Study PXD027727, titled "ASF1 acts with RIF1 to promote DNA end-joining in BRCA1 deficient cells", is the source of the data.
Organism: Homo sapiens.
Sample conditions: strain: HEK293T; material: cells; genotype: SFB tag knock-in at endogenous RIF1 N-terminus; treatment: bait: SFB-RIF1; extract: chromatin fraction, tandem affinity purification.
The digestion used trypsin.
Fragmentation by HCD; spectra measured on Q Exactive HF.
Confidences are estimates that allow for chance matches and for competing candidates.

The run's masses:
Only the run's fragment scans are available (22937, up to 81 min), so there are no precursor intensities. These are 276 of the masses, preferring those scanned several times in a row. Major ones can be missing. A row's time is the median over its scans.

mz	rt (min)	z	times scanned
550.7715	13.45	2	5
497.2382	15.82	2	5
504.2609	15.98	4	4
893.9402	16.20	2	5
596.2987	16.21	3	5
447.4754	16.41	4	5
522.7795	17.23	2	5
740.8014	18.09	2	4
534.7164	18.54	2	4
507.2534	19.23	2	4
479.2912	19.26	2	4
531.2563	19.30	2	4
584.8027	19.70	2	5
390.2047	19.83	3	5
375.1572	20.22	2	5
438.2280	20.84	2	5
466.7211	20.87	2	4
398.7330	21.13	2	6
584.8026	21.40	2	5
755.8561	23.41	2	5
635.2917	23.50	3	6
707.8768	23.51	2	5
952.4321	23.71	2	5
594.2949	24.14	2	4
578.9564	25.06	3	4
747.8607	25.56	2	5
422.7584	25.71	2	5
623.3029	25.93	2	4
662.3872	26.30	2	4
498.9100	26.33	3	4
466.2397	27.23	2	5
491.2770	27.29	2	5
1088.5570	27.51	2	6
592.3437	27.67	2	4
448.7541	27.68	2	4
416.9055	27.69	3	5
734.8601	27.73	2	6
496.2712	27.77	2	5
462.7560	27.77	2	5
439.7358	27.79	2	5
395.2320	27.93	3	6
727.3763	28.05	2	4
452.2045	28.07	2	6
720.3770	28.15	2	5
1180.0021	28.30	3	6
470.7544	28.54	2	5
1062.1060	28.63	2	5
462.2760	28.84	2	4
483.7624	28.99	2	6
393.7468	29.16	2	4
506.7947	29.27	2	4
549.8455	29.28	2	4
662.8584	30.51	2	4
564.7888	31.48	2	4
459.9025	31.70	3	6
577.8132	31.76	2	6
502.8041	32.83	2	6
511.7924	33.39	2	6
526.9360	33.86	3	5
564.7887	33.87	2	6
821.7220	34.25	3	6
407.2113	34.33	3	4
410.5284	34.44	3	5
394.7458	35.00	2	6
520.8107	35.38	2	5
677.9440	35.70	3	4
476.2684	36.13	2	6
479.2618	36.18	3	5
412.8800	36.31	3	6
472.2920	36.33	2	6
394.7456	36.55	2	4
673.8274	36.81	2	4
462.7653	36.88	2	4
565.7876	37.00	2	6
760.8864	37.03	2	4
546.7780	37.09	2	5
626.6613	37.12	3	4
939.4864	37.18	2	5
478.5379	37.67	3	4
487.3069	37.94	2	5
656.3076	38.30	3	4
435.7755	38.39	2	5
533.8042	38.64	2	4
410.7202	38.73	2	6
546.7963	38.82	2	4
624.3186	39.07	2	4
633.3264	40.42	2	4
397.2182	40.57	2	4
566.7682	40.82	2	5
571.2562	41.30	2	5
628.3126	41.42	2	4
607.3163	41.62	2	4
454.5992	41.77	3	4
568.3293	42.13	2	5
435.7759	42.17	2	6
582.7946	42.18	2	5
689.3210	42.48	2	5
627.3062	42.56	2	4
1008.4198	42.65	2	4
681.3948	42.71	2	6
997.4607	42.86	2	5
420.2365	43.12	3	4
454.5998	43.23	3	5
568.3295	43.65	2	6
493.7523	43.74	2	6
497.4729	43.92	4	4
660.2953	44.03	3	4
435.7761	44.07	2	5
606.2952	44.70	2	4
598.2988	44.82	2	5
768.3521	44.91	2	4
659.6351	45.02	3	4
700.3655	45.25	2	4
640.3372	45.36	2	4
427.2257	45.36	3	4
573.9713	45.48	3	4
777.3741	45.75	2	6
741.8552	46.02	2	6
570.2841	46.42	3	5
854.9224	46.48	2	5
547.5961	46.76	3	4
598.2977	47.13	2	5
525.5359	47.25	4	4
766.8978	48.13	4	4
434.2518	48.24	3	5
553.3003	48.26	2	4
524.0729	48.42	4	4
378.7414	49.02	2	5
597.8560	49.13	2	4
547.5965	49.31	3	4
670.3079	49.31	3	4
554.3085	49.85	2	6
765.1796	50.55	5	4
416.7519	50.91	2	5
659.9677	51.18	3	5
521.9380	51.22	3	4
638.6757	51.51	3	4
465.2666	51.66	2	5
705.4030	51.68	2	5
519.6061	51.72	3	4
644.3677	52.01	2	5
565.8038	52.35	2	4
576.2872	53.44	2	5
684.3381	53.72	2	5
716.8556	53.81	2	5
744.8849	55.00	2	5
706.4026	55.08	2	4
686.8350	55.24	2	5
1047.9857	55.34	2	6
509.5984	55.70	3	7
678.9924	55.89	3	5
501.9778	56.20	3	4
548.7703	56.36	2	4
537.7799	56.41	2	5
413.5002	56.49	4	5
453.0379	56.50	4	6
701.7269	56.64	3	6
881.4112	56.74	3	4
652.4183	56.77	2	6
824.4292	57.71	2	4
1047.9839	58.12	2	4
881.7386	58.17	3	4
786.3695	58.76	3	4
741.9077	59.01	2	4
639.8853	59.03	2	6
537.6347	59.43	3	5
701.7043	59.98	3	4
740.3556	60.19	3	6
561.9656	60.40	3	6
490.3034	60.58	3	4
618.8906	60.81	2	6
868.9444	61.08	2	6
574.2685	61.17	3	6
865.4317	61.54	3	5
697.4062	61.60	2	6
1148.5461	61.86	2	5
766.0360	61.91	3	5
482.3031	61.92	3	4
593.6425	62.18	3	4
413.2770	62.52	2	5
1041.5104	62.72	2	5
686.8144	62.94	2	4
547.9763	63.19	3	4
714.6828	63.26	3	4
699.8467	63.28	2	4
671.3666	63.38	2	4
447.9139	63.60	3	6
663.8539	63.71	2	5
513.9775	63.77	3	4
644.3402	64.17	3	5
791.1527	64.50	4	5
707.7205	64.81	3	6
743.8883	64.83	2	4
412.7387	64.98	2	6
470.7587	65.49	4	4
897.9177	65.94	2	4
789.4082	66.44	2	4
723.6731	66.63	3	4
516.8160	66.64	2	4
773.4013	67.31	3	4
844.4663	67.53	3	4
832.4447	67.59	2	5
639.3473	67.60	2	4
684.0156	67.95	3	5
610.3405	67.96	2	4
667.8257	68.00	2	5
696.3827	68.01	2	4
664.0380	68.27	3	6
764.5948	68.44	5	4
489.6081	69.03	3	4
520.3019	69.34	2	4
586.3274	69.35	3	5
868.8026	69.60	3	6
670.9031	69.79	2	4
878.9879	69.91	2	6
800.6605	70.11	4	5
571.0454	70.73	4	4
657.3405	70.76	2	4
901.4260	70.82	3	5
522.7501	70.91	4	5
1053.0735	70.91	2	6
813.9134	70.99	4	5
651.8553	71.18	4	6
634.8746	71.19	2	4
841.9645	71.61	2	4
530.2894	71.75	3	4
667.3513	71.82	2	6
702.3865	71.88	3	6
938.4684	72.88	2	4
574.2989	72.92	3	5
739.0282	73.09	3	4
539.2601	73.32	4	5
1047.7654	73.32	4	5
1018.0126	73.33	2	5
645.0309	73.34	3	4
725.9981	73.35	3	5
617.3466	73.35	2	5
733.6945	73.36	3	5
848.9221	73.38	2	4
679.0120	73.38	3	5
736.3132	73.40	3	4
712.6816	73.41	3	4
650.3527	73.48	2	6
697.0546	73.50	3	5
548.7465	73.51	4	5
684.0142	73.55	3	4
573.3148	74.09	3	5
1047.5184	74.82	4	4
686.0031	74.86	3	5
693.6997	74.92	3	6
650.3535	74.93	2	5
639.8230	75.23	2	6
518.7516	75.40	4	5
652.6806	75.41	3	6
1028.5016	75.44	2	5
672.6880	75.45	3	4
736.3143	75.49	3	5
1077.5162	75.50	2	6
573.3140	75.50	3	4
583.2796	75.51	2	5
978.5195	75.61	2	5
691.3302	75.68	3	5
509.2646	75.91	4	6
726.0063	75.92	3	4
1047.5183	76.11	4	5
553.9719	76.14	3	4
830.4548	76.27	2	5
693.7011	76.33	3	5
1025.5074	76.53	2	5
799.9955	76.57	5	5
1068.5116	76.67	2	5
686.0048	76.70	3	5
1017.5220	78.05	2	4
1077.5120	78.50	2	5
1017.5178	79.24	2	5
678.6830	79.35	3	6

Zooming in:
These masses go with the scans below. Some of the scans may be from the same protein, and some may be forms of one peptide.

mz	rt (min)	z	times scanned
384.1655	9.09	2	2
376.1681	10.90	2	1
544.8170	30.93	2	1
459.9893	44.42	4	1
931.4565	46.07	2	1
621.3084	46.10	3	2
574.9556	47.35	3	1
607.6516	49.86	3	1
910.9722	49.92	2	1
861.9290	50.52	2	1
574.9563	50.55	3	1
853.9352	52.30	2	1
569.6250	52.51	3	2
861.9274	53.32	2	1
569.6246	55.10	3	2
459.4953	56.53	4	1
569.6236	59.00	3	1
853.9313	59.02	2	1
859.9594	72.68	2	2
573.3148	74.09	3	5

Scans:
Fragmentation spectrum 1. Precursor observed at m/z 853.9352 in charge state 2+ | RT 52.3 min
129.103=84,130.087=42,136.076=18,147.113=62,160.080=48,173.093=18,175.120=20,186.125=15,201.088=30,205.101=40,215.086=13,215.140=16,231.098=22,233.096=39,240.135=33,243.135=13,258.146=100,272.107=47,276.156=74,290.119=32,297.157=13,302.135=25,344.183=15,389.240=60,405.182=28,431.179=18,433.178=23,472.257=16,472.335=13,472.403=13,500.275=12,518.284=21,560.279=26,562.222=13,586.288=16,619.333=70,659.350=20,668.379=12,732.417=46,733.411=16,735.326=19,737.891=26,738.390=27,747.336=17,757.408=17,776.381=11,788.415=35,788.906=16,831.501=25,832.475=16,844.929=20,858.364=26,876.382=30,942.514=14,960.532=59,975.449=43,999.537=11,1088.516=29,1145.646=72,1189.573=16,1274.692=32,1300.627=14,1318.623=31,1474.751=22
Putative peptide: MTGE[Methyl]EGKEVITEIEK
Assignment confidence: 0.90
Annotated peaks:
y2-H2O: 258.15
y1-H2O: 129.10
y2: 276.16
y10: 1145.65
y5: 619.33
y1: 147.11
y3: 389.24
y8: 960.53
b3-H2O: 272.11
y6: 732.42
b9: 975.45
y1-NH3: 130.09
a2: 205.10
b2: 233.10
y14^2: 788.42
b3: 290.12
y11: 1274.69
b12: 1318.62
b8: 876.38
int GE[Methyl]: 201.09
a4: 405.18
y13^2 13C: 738.39
y13^2: 737.89
b8-H2O: 858.36
int TGE[Methyl]: 302.14
b4: 433.18
int TE: 231.10
y13: 1474.75
y4: 518.28
precursor-H2O^2: 844.93
int GE[Methyl]-CO: 173.09
int TGE[Methyl]E: 431.18
b7: 747.34
b11-H2O^2: 586.29
int IT: 215.14
b11: 1189.57
y8-NH3^2: 472.26
int GK: 186.13
int ITE: 344.18
b12-H2O: 1300.63
y8-H2O: 942.51
b2-H2O: 215.09
int EI: 243.14
b5: 562.22
y4-H2O: 500.28

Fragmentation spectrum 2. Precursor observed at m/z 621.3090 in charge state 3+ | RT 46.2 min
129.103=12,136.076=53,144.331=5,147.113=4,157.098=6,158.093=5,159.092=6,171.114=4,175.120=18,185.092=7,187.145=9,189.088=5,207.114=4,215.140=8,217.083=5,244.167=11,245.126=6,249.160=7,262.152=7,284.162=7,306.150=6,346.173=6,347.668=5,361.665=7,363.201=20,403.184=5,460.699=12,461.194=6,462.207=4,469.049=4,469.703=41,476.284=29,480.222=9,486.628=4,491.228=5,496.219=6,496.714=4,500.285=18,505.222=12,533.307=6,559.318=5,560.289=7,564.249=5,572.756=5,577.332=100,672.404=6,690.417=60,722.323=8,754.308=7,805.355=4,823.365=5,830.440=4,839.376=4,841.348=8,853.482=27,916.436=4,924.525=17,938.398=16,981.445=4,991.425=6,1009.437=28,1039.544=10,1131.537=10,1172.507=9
Putative peptide: PSASHGGQTDAYLTLTSR
Assignment confidence: 0.99
Annotated peaks:
y5: 577.33
y6: 690.42
imm. Y: 136.08
b10^2: 469.70
y4: 476.28
b11: 1009.44
y7: 853.48
y3: 363.20
y1: 175.12
y8: 924.53
b10: 938.40
b10-H2O^2: 460.70
b11^2: 505.22
y9: 1039.54
b12: 1172.51
int LT-CO: 187.15
b5: 480.22
b8: 722.32
int LT: 215.14
b2: 185.09
y2: 262.15
b8^2: 361.67
y2-NH3: 245.13
y3-NH3: 346.17
a2: 157.10
b11-H2O^2: 496.22
y6-H2O: 672.40
b11-H2O: 991.43
b10-NH3^2: 461.19
y1-NH3: 158.09
int TS: 189.09
b9-H2O^2: 403.18
b9: 823.37
y5-H2O: 559.32
int TD: 217.08
b11-NH3^2: 496.71
a11: 981.45
b9-H2O: 805.36
b5-H2O: 462.21

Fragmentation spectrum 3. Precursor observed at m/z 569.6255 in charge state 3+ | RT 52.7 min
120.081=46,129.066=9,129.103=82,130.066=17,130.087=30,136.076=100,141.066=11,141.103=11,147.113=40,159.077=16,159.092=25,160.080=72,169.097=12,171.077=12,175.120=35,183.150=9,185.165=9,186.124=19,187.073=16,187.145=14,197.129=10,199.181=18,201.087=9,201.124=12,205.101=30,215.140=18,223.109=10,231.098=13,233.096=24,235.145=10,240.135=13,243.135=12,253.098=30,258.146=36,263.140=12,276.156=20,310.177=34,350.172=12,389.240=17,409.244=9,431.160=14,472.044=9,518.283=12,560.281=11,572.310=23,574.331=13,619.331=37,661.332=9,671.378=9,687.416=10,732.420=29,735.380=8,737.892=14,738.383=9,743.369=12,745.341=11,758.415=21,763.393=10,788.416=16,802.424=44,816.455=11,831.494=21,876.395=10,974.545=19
Same neutral mass as scan 1, in a different charge state and at about the same time. A modification may sit on another residue here, which would move the fragments between the two sites. The peaks in common include that scan's y1, y2, y3, y4, y5, y6, y13^2 and y14^2.
Putative peptide: MTGEEGKE[Methyl]VITEIEK
Assignment confidence: 0.85
Annotated peaks:
y1-H2O: 129.10
y1: 147.11
y5: 619.33
y2-H2O: 258.15
y1-NH3: 130.09
a2: 205.10
y6: 732.42
b2: 233.10
y7: 831.49
y2: 276.16
y8: 974.55
y3: 389.24
y2-NH3^2: 130.07
y14^2: 788.42
y13^2: 737.89
y4: 518.28

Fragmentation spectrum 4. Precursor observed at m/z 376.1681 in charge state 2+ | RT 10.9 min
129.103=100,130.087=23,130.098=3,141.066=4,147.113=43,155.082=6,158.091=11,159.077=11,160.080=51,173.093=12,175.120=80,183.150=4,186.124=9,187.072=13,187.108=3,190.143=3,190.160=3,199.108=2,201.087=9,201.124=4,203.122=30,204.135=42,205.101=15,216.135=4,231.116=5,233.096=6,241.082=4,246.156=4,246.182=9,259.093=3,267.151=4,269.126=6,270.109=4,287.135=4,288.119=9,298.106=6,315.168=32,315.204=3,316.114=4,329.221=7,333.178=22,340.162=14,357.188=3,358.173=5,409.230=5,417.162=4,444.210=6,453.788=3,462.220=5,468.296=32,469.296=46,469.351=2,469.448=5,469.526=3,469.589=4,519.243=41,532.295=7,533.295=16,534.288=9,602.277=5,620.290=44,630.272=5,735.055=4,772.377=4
Putative peptide: MTGEEGK
Assignment confidence: 0.99
Annotated peaks:
y1-H2O: 129.10
y6: 620.29
y1: 147.11
y2: 204.14
y5: 519.24
y3-H2O: 315.17
y1-NH3: 130.09
y3: 333.18
a2: 205.10
y2-H2O: 186.12
int TGE: 288.12
y4-H2O: 444.21
int GEE-H2O: 298.11
b2: 233.10
y4: 462.22
y6-H2O: 602.28
int GEE: 316.11
int TGEE: 417.16
int TGE-H2O: 270.11
y2-NH3: 187.11

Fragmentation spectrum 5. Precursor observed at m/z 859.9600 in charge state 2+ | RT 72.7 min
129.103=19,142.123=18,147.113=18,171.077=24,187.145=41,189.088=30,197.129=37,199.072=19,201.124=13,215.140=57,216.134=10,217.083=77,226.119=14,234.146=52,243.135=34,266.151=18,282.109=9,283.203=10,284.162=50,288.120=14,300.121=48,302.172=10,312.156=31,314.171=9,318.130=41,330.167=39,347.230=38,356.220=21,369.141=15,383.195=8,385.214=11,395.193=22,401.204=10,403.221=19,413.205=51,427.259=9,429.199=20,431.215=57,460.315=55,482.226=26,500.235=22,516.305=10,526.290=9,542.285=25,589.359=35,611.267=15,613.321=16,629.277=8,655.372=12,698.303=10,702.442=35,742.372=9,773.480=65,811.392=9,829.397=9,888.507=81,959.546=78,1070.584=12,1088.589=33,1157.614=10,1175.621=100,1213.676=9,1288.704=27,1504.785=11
Putative peptide: ITSELSEAN[Deamidated]ALELLSK
Assignment confidence: 0.99
Annotated peaks:
y11: 1175.62
y8: 888.51
y9: 959.55
int SE: 217.08
y7: 773.48
b2: 215.14
b4: 431.22
y4: 460.32
y2: 234.15
b4-H2O: 413.21
b3-H2O: 284.16
int TSE-H2O: 300.12
a2: 187.15
int TSE: 318.13
int SEL: 330.17
y3: 347.23
b2-H2O: 197.13
y5: 589.36
y6: 702.44
int EL: 243.14
y10: 1088.59
int SEL-H2O: 312.16
int TS: 189.09
y12: 1288.70
int TS-H2O: 171.08
int LEL: 356.22
int N[Deamidated]ALE: 429.20
y1-H2O: 129.10
int SE-H2O: 199.07
a4: 403.22
y1: 147.11
b6-H2O: 613.32
int SEA: 288.12
int LS: 201.12
y10-H2O: 1070.58
y14: 1504.79
b3: 302.17
y2-H2O: 216.13
y11-H2O: 1157.61
int LSEA: 401.20
int ALEL: 427.26
int ALE: 314.17
b5-H2O: 526.29
b7-H2O: 742.37

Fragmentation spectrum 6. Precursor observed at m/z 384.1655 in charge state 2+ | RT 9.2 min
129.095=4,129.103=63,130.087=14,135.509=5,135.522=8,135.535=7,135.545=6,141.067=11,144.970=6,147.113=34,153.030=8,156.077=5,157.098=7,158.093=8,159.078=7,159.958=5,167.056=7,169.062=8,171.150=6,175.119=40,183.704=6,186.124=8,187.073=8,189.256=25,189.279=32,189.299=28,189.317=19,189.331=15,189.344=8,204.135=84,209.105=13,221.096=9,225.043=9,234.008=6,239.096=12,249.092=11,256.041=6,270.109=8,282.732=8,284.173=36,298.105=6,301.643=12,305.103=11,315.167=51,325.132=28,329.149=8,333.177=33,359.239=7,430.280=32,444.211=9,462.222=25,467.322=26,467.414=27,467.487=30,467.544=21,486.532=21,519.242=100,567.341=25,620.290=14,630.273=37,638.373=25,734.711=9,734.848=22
Compared with scan 4, the neutral mass is about 15.99 Da heavier. Recurring here: that scan's y1, y2, y3, y4, y5 and y6. Moved by the same mass: scan 4's b2 to 249.09.
Putative peptide: M[Oxidation]TGEEGK
Assignment confidence: 0.99
Annotated peaks:
y5: 519.24
y2: 204.14
y1-H2O: 129.10
y3-H2O: 315.17
y1: 147.11
y3: 333.18
y4: 462.22
y1-NH3: 130.09
y6: 620.29
y6-H2O^2: 301.64
b2: 249.09
y4-H2O: 444.21
a2: 221.10
y2-H2O: 186.12

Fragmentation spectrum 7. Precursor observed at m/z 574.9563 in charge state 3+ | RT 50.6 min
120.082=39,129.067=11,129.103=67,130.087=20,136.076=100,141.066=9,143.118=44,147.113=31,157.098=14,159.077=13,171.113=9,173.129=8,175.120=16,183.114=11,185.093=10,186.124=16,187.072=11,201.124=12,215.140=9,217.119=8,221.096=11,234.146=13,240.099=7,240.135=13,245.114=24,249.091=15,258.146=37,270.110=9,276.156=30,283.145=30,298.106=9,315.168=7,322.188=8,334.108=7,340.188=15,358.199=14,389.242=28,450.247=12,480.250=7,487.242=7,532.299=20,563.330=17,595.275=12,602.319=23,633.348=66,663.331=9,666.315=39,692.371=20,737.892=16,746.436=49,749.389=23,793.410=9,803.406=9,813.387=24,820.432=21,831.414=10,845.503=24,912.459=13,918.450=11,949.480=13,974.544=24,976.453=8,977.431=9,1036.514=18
Against scan 1, the neutral mass is about 15.99 Da heavier. Recurring here: that scan's y1, y2, y3 and y13^2. Moved by the same mass: that scan's b2 to 249.09.
Putative peptide: M[Oxidation]TGEEGKEVITE[Methyl]IEK
Assignment confidence: 0.90
Annotated peaks:
y1-H2O: 129.10
y5: 633.35
y6: 746.44
y2-H2O: 258.15
y1: 147.11
y2: 276.16
y3: 389.24
y7: 845.50
y8: 974.54
y1-NH3: 130.09
y4: 532.30
y13^2: 737.89
b2: 249.09
int ITE[Methyl]-H2O: 340.19
int ITE[Methyl]: 358.20
a2: 221.10
b2-CH4SO: 185.09
b9: 977.43
int TE[Methyl]IE: 487.24
int EGK: 315.17

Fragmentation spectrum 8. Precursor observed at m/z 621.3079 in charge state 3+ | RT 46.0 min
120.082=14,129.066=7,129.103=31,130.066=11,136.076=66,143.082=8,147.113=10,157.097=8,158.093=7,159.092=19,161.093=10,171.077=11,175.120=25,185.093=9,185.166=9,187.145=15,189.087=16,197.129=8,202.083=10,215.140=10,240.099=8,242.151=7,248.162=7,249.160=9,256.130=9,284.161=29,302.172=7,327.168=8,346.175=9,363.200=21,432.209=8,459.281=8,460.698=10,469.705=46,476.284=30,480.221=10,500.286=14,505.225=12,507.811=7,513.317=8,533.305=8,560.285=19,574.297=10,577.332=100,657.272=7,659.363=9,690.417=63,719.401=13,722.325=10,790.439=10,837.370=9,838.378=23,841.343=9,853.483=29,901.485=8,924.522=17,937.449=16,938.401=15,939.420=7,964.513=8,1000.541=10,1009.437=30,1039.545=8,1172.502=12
The same precursor as scan 2 and at about the same time. Shared peaks include that scan's y1, y3, y4, y5, y6, y7, y8 and y9.
Putative peptide: PSASHGGQTDAYLTLTSR
Assignment confidence: 0.99
Annotated peaks:
y5: 577.33
imm. Y: 136.08
y6: 690.42
b10^2: 469.71
y4: 476.28
b11: 1009.44
y7: 853.48
int LTS-H2O: 284.16
y1: 175.12
y3: 363.20
y8: 924.52
int TS: 189.09
b10: 938.40
int LT-CO: 187.15
b12: 1172.50
b11^2: 505.23
int TS-H2O: 171.08
b5: 480.22
int LT: 215.14
int TS-CO: 161.09
b10-H2O^2: 460.70
b8: 722.33
b2: 185.09
b3: 256.13
y3-NH3: 346.18
y9: 1039.55
a2: 157.10
int LT-H2O: 197.13
int LTS: 302.17
y1-NH3: 158.09

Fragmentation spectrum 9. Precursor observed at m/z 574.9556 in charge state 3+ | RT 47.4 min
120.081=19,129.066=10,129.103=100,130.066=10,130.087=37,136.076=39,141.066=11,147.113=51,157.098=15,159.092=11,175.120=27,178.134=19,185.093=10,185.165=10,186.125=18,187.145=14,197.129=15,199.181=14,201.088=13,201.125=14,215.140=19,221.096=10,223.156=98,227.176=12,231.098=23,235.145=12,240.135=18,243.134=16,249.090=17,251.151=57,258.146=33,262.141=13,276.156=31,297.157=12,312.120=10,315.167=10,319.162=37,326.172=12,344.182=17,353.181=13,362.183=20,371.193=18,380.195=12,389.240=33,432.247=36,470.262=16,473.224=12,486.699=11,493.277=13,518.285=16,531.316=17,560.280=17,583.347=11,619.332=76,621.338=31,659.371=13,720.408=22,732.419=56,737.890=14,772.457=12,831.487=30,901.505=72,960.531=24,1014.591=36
Putative peptide: M[Oxidation]TGE[Methyl]EGKEVITEIEK
Assignment confidence: 0.40
Next best: M[Oxidation]TGEE[Methyl]GKEVITEIEK, probability 0.40; M[Oxidation]TGEEGK[Methyl]EVITEIEK, probability 0.05
These differ only in where the modification sits.
Annotated peaks, taking the likeliest candidate:
y1-H2O: 129.10
y5: 619.33
y6: 732.42
y1: 147.11
y1-NH3: 130.09
y3: 389.24
y2-H2O: 258.15
y2: 276.16
y7: 831.49
y8: 960.53
b2: 249.09
int ITE: 344.18
y4: 518.29
y13^2: 737.89
int ITE-H2O: 326.17
int TEIE: 473.22
int EGK-H2O: 297.16
int EGK: 315.17
a2: 221.10
b2-CH4SO: 185.09
y2-NH3^2: 130.07

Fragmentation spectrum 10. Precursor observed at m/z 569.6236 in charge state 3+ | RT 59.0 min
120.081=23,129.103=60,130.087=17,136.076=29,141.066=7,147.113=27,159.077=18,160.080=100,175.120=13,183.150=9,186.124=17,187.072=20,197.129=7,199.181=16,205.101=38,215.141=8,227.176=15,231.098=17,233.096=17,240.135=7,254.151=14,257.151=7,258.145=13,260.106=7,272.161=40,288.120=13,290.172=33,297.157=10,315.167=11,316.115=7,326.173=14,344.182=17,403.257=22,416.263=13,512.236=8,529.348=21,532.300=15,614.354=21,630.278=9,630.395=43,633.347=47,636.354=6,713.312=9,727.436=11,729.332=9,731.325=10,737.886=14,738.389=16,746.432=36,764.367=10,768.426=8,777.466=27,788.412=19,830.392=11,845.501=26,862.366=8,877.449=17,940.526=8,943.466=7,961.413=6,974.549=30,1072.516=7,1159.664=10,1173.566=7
Same precursor as scan 3, but 6 min later. A modification may sit on another residue here, which would move the fragments between the two sites. The peaks in common include that scan's b2, y1, y8, y13^2 and y14^2.
Putative peptide: MTGEEGKEVITEIE[Methyl]K
Assignment confidence: 0.90
Annotated peaks:
y1-H2O: 129.10
y5: 633.35
y2-H2O: 272.16
a2: 205.10
y6: 746.43
y2: 290.17
y8: 974.55
y1: 147.11
y7: 845.50
y3: 403.26
y14^2: 788.41
int ITE: 344.18
y1-NH3: 130.09
b2: 233.10
y13^2 13C: 738.39
y4: 532.30
y13^2: 737.89
int ITE-H2O: 326.17
int TGE: 288.12
int EGK: 315.17
y10: 1159.66
int EGK-H2O: 297.16
b8: 862.37
int GEE: 316.12

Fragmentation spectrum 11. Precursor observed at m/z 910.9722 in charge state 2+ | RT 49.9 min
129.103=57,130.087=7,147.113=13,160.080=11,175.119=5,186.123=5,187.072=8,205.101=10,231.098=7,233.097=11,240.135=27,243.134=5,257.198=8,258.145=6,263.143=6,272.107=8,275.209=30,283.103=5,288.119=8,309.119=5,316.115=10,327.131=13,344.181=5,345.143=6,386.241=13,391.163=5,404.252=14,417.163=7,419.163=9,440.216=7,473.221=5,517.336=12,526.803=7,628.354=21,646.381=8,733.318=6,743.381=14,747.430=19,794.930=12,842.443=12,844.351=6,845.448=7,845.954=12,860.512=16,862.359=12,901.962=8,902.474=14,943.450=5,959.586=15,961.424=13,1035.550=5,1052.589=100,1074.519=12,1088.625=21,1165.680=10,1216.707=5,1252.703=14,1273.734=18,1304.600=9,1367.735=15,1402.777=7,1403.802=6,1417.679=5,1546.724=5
Compared with scan 4, this peptide measures about 1069.61 Da heavier. The peaks in common include scan 4's b2 and y1. Moved by the same mass: that scan's y2 to 1273.73 (y11 here), y3 to 1402.78 (y12 here).
Putative peptide: MTGEEGKEVITEIEKK
Assignment confidence: 0.99
Annotated peaks:
y1-H2O: 129.10
y2: 275.21
int KE-H2O: 240.14
y5-H2O: 628.35
y9: 1088.63
y6: 747.43
y11: 1273.73
y7: 860.51
y8: 959.59
y3: 404.25
y3-H2O: 386.24
y1: 147.11
b9: 961.42
y14^2: 794.93
b8: 862.36
y15^2 13C: 845.95
y4: 517.34
b10: 1074.52
b2: 233.10
a2: 205.10
int GEE: 316.12
b12: 1304.60
b4: 419.16
int TGE: 288.12
y2-H2O: 257.20
int GE: 187.07
y5: 646.38
precursor-H2O^2: 901.96
b3-H2O: 272.11
int TE: 231.10
y12: 1402.78
y15^2: 845.45
int TGEE: 417.16
y1-NH3: 130.09
b8-H2O: 844.35
b7: 733.32
int KE: 258.15
b14: 1546.72
int ITE: 344.18
int GK: 186.12
y10: 1216.71
b13: 1417.68
int EI: 243.13
a4: 391.16

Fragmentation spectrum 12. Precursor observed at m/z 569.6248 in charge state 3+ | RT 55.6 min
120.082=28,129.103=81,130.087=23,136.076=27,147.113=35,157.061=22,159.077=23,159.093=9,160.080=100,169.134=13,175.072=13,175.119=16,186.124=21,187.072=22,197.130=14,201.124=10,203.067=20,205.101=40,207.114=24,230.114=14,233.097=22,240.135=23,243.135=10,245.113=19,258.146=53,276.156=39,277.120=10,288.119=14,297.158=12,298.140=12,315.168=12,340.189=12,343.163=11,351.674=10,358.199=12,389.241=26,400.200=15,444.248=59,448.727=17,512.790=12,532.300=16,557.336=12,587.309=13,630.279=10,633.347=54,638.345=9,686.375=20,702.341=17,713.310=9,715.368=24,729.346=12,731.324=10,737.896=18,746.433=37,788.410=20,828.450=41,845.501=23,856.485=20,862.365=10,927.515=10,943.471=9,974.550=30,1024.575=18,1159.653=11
The same precursor as scan 3, but 3 min later. A modification may sit on another residue here, which would move the fragments between the two sites. Shared peaks include that scan's b2, y1, y2, y3, y8 and y14^2.
Putative peptide: MTGEEGKEVITE[Methyl]IEK
Assignment confidence: 0.90
Annotated peaks:
y1-H2O: 129.10
y5: 633.35
y2-H2O: 258.15
a2: 205.10
y2: 276.16
y6: 746.43
y1: 147.11
y8: 974.55
y3: 389.24
y7: 845.50
y1-NH3: 130.09
b2: 233.10
y14^2: 788.41
y4: 532.30
int TGE: 288.12
int EGK: 315.17
int ITE[Methyl]: 358.20
int ITE[Methyl]-H2O: 340.19
int EGK-H2O: 297.16
y10: 1159.65
b8: 862.37

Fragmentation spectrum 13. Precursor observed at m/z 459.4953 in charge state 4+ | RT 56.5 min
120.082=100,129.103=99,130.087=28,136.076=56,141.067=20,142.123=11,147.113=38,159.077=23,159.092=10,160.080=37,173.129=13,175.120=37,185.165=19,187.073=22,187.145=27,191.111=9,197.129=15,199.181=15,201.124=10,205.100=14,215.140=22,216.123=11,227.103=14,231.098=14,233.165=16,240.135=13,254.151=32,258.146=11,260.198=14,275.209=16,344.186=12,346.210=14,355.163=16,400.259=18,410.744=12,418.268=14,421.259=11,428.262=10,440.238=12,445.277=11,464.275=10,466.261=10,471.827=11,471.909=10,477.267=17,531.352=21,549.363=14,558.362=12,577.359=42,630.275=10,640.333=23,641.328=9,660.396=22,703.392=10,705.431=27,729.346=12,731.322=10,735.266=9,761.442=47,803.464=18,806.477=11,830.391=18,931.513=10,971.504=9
Putative peptide: MTGEEGKEVITEIE[Methyl]KK
Assignment confidence: 0.40
Annotated peaks:
y1-H2O: 129.10
y6: 761.44
y1: 147.11
y1-NH3: 130.09
y5: 660.40
y4: 531.35
y3-H2O: 400.26
y2: 275.21
y3: 418.27
a2: 205.10
y3-NH3^2: 201.12

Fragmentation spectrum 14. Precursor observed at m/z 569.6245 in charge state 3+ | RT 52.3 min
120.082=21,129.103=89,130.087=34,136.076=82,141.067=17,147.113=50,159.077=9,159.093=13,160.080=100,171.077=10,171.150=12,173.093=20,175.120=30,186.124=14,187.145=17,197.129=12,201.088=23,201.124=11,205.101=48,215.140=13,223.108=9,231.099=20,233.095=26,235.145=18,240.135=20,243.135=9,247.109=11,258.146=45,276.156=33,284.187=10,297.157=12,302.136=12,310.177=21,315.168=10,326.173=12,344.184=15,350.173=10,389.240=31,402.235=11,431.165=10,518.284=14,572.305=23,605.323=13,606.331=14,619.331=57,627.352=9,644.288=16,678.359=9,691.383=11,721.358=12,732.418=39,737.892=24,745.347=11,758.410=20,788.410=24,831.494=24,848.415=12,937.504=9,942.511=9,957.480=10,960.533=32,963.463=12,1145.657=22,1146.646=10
Putative peptide: MTGE[Methyl]EGKEVITEIEK
Assignment confidence: 0.45
Next best: MTGEE[Methyl]GKEVITEIEK, probability 0.45
These differ only in where the modification sits.
Annotated peaks, taking the likeliest candidate:
y1-H2O: 129.10
y5: 619.33
y1: 147.11
a2: 205.10
y2-H2O: 258.15
y6: 732.42
y1-NH3: 130.09
y2: 276.16
y8: 960.53
y3: 389.24
b2: 233.10
y14^2: 788.41
y7: 831.49
y13^2: 737.89
y10: 1145.66
int ITE: 344.18
y4: 518.28
int TGE[Methyl]: 302.14
int EGK-H2O: 297.16
int ITE-H2O: 326.17
int EGK: 315.17
y8-H2O: 942.51

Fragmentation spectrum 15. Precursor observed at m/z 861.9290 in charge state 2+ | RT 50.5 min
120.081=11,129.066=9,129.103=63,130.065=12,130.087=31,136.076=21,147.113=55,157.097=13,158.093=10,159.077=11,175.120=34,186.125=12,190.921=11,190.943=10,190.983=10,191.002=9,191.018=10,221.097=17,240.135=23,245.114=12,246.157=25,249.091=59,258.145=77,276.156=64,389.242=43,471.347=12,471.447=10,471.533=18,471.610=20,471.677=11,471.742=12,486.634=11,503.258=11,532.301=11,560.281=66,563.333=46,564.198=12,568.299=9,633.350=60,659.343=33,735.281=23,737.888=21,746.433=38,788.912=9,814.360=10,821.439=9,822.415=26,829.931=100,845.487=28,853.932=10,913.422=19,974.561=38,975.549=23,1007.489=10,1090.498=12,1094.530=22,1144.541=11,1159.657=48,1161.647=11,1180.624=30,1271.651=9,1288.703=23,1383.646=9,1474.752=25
Same neutral mass as scan 7, at another charge and at about the same time. Recurring here: scan 7's b2, y1, y2, y3, y4, y5, y6 and y13^2.
Putative peptide: M[Oxidation]TGEEGKEVITE[Methyl]IEK
Assignment confidence: 0.90
Annotated peaks:
precursor-CH4SO^2: 829.93
y2-H2O: 258.15
y2: 276.16
y1-H2O: 129.10
y5: 633.35
b2: 249.09
y1: 147.11
y10: 1159.66
y3: 389.24
y6: 746.43
y1-NH3: 130.09
y13: 1474.75
y11: 1288.70
y13^2: 737.89
a2: 221.10
b5: 564.20
int TE[Methyl]: 245.11
b10: 1090.50
int GK: 186.13
y4: 532.30
int TG: 159.08
b8-CH4SO: 814.36

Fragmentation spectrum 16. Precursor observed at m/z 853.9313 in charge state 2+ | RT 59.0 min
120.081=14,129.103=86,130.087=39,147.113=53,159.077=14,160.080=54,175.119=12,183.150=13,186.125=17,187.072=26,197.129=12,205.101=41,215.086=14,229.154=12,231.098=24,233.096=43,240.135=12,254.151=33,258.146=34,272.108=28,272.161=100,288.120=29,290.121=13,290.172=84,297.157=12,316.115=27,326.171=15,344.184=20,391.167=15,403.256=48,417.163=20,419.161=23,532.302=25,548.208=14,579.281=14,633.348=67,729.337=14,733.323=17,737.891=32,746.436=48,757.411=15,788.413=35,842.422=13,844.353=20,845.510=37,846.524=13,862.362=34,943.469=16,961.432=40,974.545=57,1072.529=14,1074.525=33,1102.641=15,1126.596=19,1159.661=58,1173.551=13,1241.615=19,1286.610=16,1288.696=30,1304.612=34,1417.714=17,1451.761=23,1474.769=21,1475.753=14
Same neutral mass as scan 10, at another charge and at about the same time. The peaks in common include scan 10's y4, y5, y6, y7, y8, y10, y13^2 and y14^2.
Putative peptide: MTGEEGKEVITEIE[Methyl]K
Assignment confidence: 0.90
Annotated peaks:
y2-H2O: 272.16
y1-H2O: 129.10
y2: 290.17
y5: 633.35
y10: 1159.66
y8: 974.55
y1: 147.11
y3: 403.26
y6: 746.44
b2: 233.10
a2: 205.10
b9: 961.43
y1-NH3: 130.09
y7: 845.51
y14^2: 788.41
b12: 1304.61
b8: 862.36
int KE: 258.15
b10: 1074.53
y13^2: 737.89
y11: 1288.70
int TGE: 288.12
b3-H2O: 272.11
int GEE: 316.12
int GE: 187.07
y4: 532.30
int TE: 231.10
b4: 419.16
y13: 1474.77
b8-H2O: 844.35
int TGEE: 417.16
int ITE: 344.18
int GK: 186.13
b7: 733.32
b12-H2O: 1286.61
y9: 1102.64
a4: 391.17
int ITE-H2O: 326.17
b2-H2O: 215.09
int TG: 159.08
b5: 548.21
b11-H2O^2: 579.28
b3: 290.12
int KE-H2O: 240.14

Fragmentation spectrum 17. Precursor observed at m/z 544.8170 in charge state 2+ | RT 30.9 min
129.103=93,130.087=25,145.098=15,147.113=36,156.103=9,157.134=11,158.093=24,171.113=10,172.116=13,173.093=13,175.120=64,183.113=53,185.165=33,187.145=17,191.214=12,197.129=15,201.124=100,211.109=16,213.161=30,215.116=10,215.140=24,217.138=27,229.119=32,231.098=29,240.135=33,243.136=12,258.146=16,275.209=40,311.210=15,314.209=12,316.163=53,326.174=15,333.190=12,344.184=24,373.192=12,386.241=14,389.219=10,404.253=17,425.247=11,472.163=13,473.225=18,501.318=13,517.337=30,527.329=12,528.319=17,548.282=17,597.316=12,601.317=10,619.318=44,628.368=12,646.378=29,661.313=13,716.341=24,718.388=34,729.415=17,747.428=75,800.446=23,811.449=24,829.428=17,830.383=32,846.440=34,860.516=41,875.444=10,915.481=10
Compared with scan 11, the neutral mass is about 732.31 Da lighter. Shared peaks include that scan's y1, y2, y3, y4, y5, y6 and y7. Shifted by that mass: scan 11's b9 to 229.12 (b2 here).
Putative peptide: EVITEIEKK
Assignment confidence: 0.99
Annotated peaks:
a2: 201.12
y1-H2O: 129.10
y6: 747.43
y7: 860.52
y2: 275.21
y1: 147.11
b2: 229.12
y4: 517.34
y5: 646.38
y1-NH3: 130.09
int ITE: 344.18
int TEIE: 473.23
y6-H2O: 729.42
y3: 404.25
b2-H2O: 211.11
int ITE-H2O: 326.17
y3-H2O: 386.24
y5-H2O: 628.37
a3: 314.21

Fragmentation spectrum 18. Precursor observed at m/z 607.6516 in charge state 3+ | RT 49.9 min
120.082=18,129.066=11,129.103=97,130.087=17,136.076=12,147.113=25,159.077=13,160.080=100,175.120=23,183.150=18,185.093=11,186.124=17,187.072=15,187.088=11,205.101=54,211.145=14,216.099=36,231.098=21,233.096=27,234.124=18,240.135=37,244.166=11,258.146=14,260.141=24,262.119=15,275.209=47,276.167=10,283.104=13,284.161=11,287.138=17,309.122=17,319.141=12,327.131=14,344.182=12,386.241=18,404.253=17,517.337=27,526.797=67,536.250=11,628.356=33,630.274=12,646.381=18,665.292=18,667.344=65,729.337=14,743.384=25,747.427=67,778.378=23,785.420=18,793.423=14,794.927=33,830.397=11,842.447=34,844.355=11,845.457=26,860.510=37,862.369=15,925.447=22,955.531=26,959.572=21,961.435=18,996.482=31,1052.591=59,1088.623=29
Same neutral mass as scan 11, in a different charge state and at about the same time. Shared peaks include that scan's y4, y5, y6, y7, y8, y9, y14^2 and y15^2.
Putative peptide: MTGEEGKEVITEIEKK
Assignment confidence: 0.99
Annotated peaks:
y1-H2O: 129.10
y6: 747.43
a2: 205.10
y2: 275.21
y7: 860.51
y14^2: 794.93
y9: 1088.62
b2: 233.10
y4: 517.34
y15^2: 845.46
y1: 147.11
y8: 959.57
b9: 961.44
y5: 646.38
y3-H2O: 386.24
y1-NH3: 130.09
y3: 404.25
b8: 862.37
int ITE: 344.18
b8-H2O: 844.36

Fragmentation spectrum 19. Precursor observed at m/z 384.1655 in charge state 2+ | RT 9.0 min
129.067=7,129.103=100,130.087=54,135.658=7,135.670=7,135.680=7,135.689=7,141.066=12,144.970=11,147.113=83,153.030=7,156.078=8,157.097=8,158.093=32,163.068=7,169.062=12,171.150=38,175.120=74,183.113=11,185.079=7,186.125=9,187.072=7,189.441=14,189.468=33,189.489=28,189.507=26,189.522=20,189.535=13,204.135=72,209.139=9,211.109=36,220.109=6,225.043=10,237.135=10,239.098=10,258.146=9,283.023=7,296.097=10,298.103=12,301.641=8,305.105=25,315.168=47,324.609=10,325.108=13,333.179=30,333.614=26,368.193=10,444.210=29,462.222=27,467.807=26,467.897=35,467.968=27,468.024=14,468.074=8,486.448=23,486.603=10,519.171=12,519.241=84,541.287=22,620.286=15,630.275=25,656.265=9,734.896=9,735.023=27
The same precursor as scan 6 and at about the same time. Recurring here: that scan's y1, y2, y3, y4, y5 and y6.
Putative peptide: M[Oxidation]TGEEGK
Assignment confidence: 0.99
Annotated peaks:
y1-H2O: 129.10
y5: 519.24
y1: 147.11
y2: 204.14
y1-NH3: 130.09
y3-H2O: 315.17
y3: 333.18
y4-H2O: 444.21
y4: 462.22
y6: 620.29
y2-H2O: 186.13
y6-H2O^2: 301.64

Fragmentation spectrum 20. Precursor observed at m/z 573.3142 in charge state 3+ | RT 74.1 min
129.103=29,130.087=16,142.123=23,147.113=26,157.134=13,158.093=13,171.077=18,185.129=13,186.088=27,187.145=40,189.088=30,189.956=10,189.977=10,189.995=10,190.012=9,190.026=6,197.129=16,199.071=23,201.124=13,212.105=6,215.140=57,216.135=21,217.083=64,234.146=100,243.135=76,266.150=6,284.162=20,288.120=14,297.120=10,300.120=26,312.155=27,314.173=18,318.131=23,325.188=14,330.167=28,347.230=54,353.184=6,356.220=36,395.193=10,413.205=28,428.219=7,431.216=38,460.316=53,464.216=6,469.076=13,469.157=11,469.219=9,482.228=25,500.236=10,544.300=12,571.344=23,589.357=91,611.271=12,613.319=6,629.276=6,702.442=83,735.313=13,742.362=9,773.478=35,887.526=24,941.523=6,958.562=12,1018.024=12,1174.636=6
Compared with scan 5, the neutral mass is about 0.98 Da lighter. The peaks in common include scan 5's b4, y1, y2, y3, y4, y5, y6 and y7. Moved by the same mass: scan 5's y8 to 887.53, y9 to 958.56, y11 to 1174.64.
Putative peptide: ITSELSEANALELLSK
Assignment confidence: 0.99
Annotated peaks:
y2: 234.15
y5: 589.36
y6: 702.44
int EL: 243.14
int SE: 217.08
b2: 215.14
y3: 347.23
y4: 460.32
a2: 187.15
b4: 431.22
int LEL: 356.22
y7: 773.48
int TS: 189.09
y1-H2O: 129.10
b4-H2O: 413.21
int SEL: 330.17
int AN: 186.09
int SEL-H2O: 312.16
y1: 147.11
int TSE-H2O: 300.12
y8: 887.53
int TSE: 318.13
int SE-H2O: 199.07
y5-H2O: 571.34
y2-H2O: 216.14
b3-H2O: 284.16
int TS-H2O: 171.08
int ALE: 314.17
y1-NH3: 130.09
b2-H2O: 197.13
int SEA: 288.12
int AL: 185.13
int AN-CO: 158.09
int AL-CO: 157.13
int LS: 201.12
y9: 958.56
b5: 544.30
b7-H2O: 742.36
int NALE: 428.22
b6-H2O: 613.32
y11: 1174.64

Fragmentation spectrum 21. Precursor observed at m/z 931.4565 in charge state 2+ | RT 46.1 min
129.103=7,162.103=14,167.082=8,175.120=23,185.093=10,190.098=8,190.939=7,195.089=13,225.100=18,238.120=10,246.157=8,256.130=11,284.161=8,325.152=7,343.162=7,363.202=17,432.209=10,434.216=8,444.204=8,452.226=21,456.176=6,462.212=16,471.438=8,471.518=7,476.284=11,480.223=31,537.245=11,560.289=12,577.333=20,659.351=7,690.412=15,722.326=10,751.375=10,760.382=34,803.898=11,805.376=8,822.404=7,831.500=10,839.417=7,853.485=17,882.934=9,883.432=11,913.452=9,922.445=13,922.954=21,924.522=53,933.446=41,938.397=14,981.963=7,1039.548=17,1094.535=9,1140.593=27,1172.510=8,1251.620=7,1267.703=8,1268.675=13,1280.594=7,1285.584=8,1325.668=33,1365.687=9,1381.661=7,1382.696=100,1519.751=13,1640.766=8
The same neutral mass as scan 8, at another charge and at about the same time. Recurring here: scan 8's y1, y3, y4, y5, y6, y7, y8 and y9.
Putative peptide: PSASHGGQTDAYLTLTSR
Assignment confidence: 0.99
Annotated peaks:
y13: 1382.70
y8: 924.52
y14^2: 760.38
y12: 1325.67
b5: 480.22
y10: 1140.59
y1: 175.12
precursor-NH3^2: 922.95
a5: 452.23
y5: 577.33
int SH: 225.10
y7: 853.49
y3: 363.20
y9: 1039.55
b5-H2O: 462.21
y6: 690.41
b10: 938.40
y14: 1519.75
int HG: 195.09
y4: 476.28
y15^2: 803.90
b3: 256.13
y17^2 13C: 883.43
b6: 537.25
b3-H2O: 238.12
b8: 722.33
b2: 185.09
y14-H2O^2: 751.38
y17^2: 882.93
b12: 1172.51
b13: 1285.58
b2-H2O: 167.08
b4: 343.16
y11-NH3: 1251.62
b4-H2O: 325.15
y16^2: 839.42

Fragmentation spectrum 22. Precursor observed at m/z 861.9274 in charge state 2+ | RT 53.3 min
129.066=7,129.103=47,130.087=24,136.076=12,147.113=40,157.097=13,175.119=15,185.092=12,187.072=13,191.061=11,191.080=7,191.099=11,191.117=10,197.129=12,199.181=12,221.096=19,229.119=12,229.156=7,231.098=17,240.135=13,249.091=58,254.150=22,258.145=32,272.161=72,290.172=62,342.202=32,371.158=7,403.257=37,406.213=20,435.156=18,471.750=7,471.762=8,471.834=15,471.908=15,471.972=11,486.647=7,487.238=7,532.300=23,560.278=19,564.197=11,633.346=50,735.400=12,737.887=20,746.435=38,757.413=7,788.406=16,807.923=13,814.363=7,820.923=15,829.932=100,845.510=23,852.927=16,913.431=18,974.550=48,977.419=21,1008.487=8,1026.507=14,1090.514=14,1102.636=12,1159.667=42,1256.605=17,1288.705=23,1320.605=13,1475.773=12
Same precursor as scan 15, but 3 min later. A modification may sit on another residue here, which would move the fragments between the two sites. Shared peaks include scan 15's b10, y1, y4, y5, y6, y10, y11 and y13^2.
Putative peptide: M[Oxidation]TGEEGKEVITEIE[Methyl]K
Assignment confidence: 0.90
Annotated peaks:
precursor-CH4SO^2: 829.93
y2-H2O: 272.16
y2: 290.17
b2: 249.09
y5: 633.35
y8: 974.55
y1-H2O: 129.10
y10: 1159.67
y1: 147.11
y6: 746.44
y3: 403.26
int EVI: 342.20
int KE: 258.15
y1-NH3: 130.09
y11: 1288.71
y4: 532.30
y7: 845.51
b9: 977.42
y13^2: 737.89
a2: 221.10
b4: 435.16
b9-CH4SO: 913.43
int TE: 231.10
b12-CH4SO: 1256.61
y14^2: 788.41
precursor-H2O^2: 852.93
b10-CH4SO: 1026.51
b10: 1090.51
int KE-H2O: 240.14
b12: 1320.61
int GE: 187.07
b2-CH4SO: 185.09
int EV: 229.12
y9: 1102.64
b5: 564.20
b8-CH4SO: 814.36
b4-CH4SO: 371.16

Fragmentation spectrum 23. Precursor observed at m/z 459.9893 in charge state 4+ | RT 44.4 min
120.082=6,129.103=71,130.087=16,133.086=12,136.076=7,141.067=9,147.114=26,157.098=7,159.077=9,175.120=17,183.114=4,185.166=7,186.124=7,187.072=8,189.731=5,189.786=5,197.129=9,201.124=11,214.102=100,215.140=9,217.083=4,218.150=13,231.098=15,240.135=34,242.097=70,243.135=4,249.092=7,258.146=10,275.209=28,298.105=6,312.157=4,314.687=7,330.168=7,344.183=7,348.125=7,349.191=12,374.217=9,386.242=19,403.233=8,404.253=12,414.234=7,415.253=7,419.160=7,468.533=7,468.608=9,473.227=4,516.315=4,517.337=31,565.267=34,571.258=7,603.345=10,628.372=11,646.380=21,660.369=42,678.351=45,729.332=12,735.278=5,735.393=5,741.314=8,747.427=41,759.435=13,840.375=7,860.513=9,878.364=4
Against scan 18, this peptide measures about 16.00 Da heavier. Shared peaks include that scan's y1, y2, y3, y4, y5, y6 and y7. Moved by the same mass: that scan's b2 to 249.09, b8 to 878.36.
Putative peptide: M[Oxidation]TGEEGKEVITEIEKK
Assignment confidence: 0.99
Annotated peaks:
y1-H2O: 129.10
y6: 747.43
y4: 517.34
y2: 275.21
y1: 147.11
y5: 646.38
y3-H2O: 386.24
y1-NH3: 130.09
y3: 404.25
y5-H2O: 628.37
y6^2: 374.22
y7: 860.51
b2: 249.09
y5-H2O^2: 314.69
int ITE: 344.18
int GKEV: 414.23
b8: 878.36
int TEIE: 473.23

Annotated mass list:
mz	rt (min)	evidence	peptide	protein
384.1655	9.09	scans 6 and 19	M[Oxidation]TGEEGK	RIF1
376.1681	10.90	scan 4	MTGEEGK	RIF1
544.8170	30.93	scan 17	EVITEIEKK	RIF1
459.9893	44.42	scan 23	M[Oxidation]TGEEGKEVITEIEKK	RIF1
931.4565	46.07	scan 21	PSASHGGQTDAYLTLTSR	RIF1
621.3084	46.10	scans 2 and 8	PSASHGGQTDAYLTLTSR	RIF1
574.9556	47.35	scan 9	M[Oxidation]TGE[Methyl]EGKEVITEIEK (site uncertain)	RIF1
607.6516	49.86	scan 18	MTGEEGKEVITEIEKK	RIF1
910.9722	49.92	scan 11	MTGEEGKEVITEIEKK	RIF1
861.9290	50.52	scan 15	M[Oxidation]TGEEGKEVITE[Methyl]IEK	RIF1
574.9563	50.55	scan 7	M[Oxidation]TGEEGKEVITE[Methyl]IEK	RIF1
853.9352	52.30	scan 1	MTGE[Methyl]EGKEVITEIEK	RIF1
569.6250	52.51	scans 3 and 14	MTGEEGKE[Methyl]VITEIEK	RIF1
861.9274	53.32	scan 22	M[Oxidation]TGEEGKEVITEIE[Methyl]K	RIF1
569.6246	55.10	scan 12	MTGEEGKEVITE[Methyl]IEK	RIF1
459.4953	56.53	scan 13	MTGEEGKEVITEIE[Methyl]KK (only a guess)	RIF1, if the peptide is right
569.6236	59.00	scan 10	MTGEEGKEVITEIE[Methyl]K	RIF1
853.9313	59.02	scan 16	MTGEEGKEVITEIE[Methyl]K	RIF1
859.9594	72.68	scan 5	ITSELSEAN[Deamidated]ALELLSK	RIF1
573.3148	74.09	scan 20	ITSELSEANALELLSK	RIF1

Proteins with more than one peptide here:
- Scans 1, 2, 3, 4, 5, 6, 7, 8, 9, 10, 11, 12, 14, 15, 16, 17, 18, 19, 20, 21, 22 and 23: 6 peptides of Telomere-associated protein RIF1 (RIF1, Q5UIP0). These scans cover residues 19-52 and 88-103 of its 2472 residues. Scan 13 may belong here too.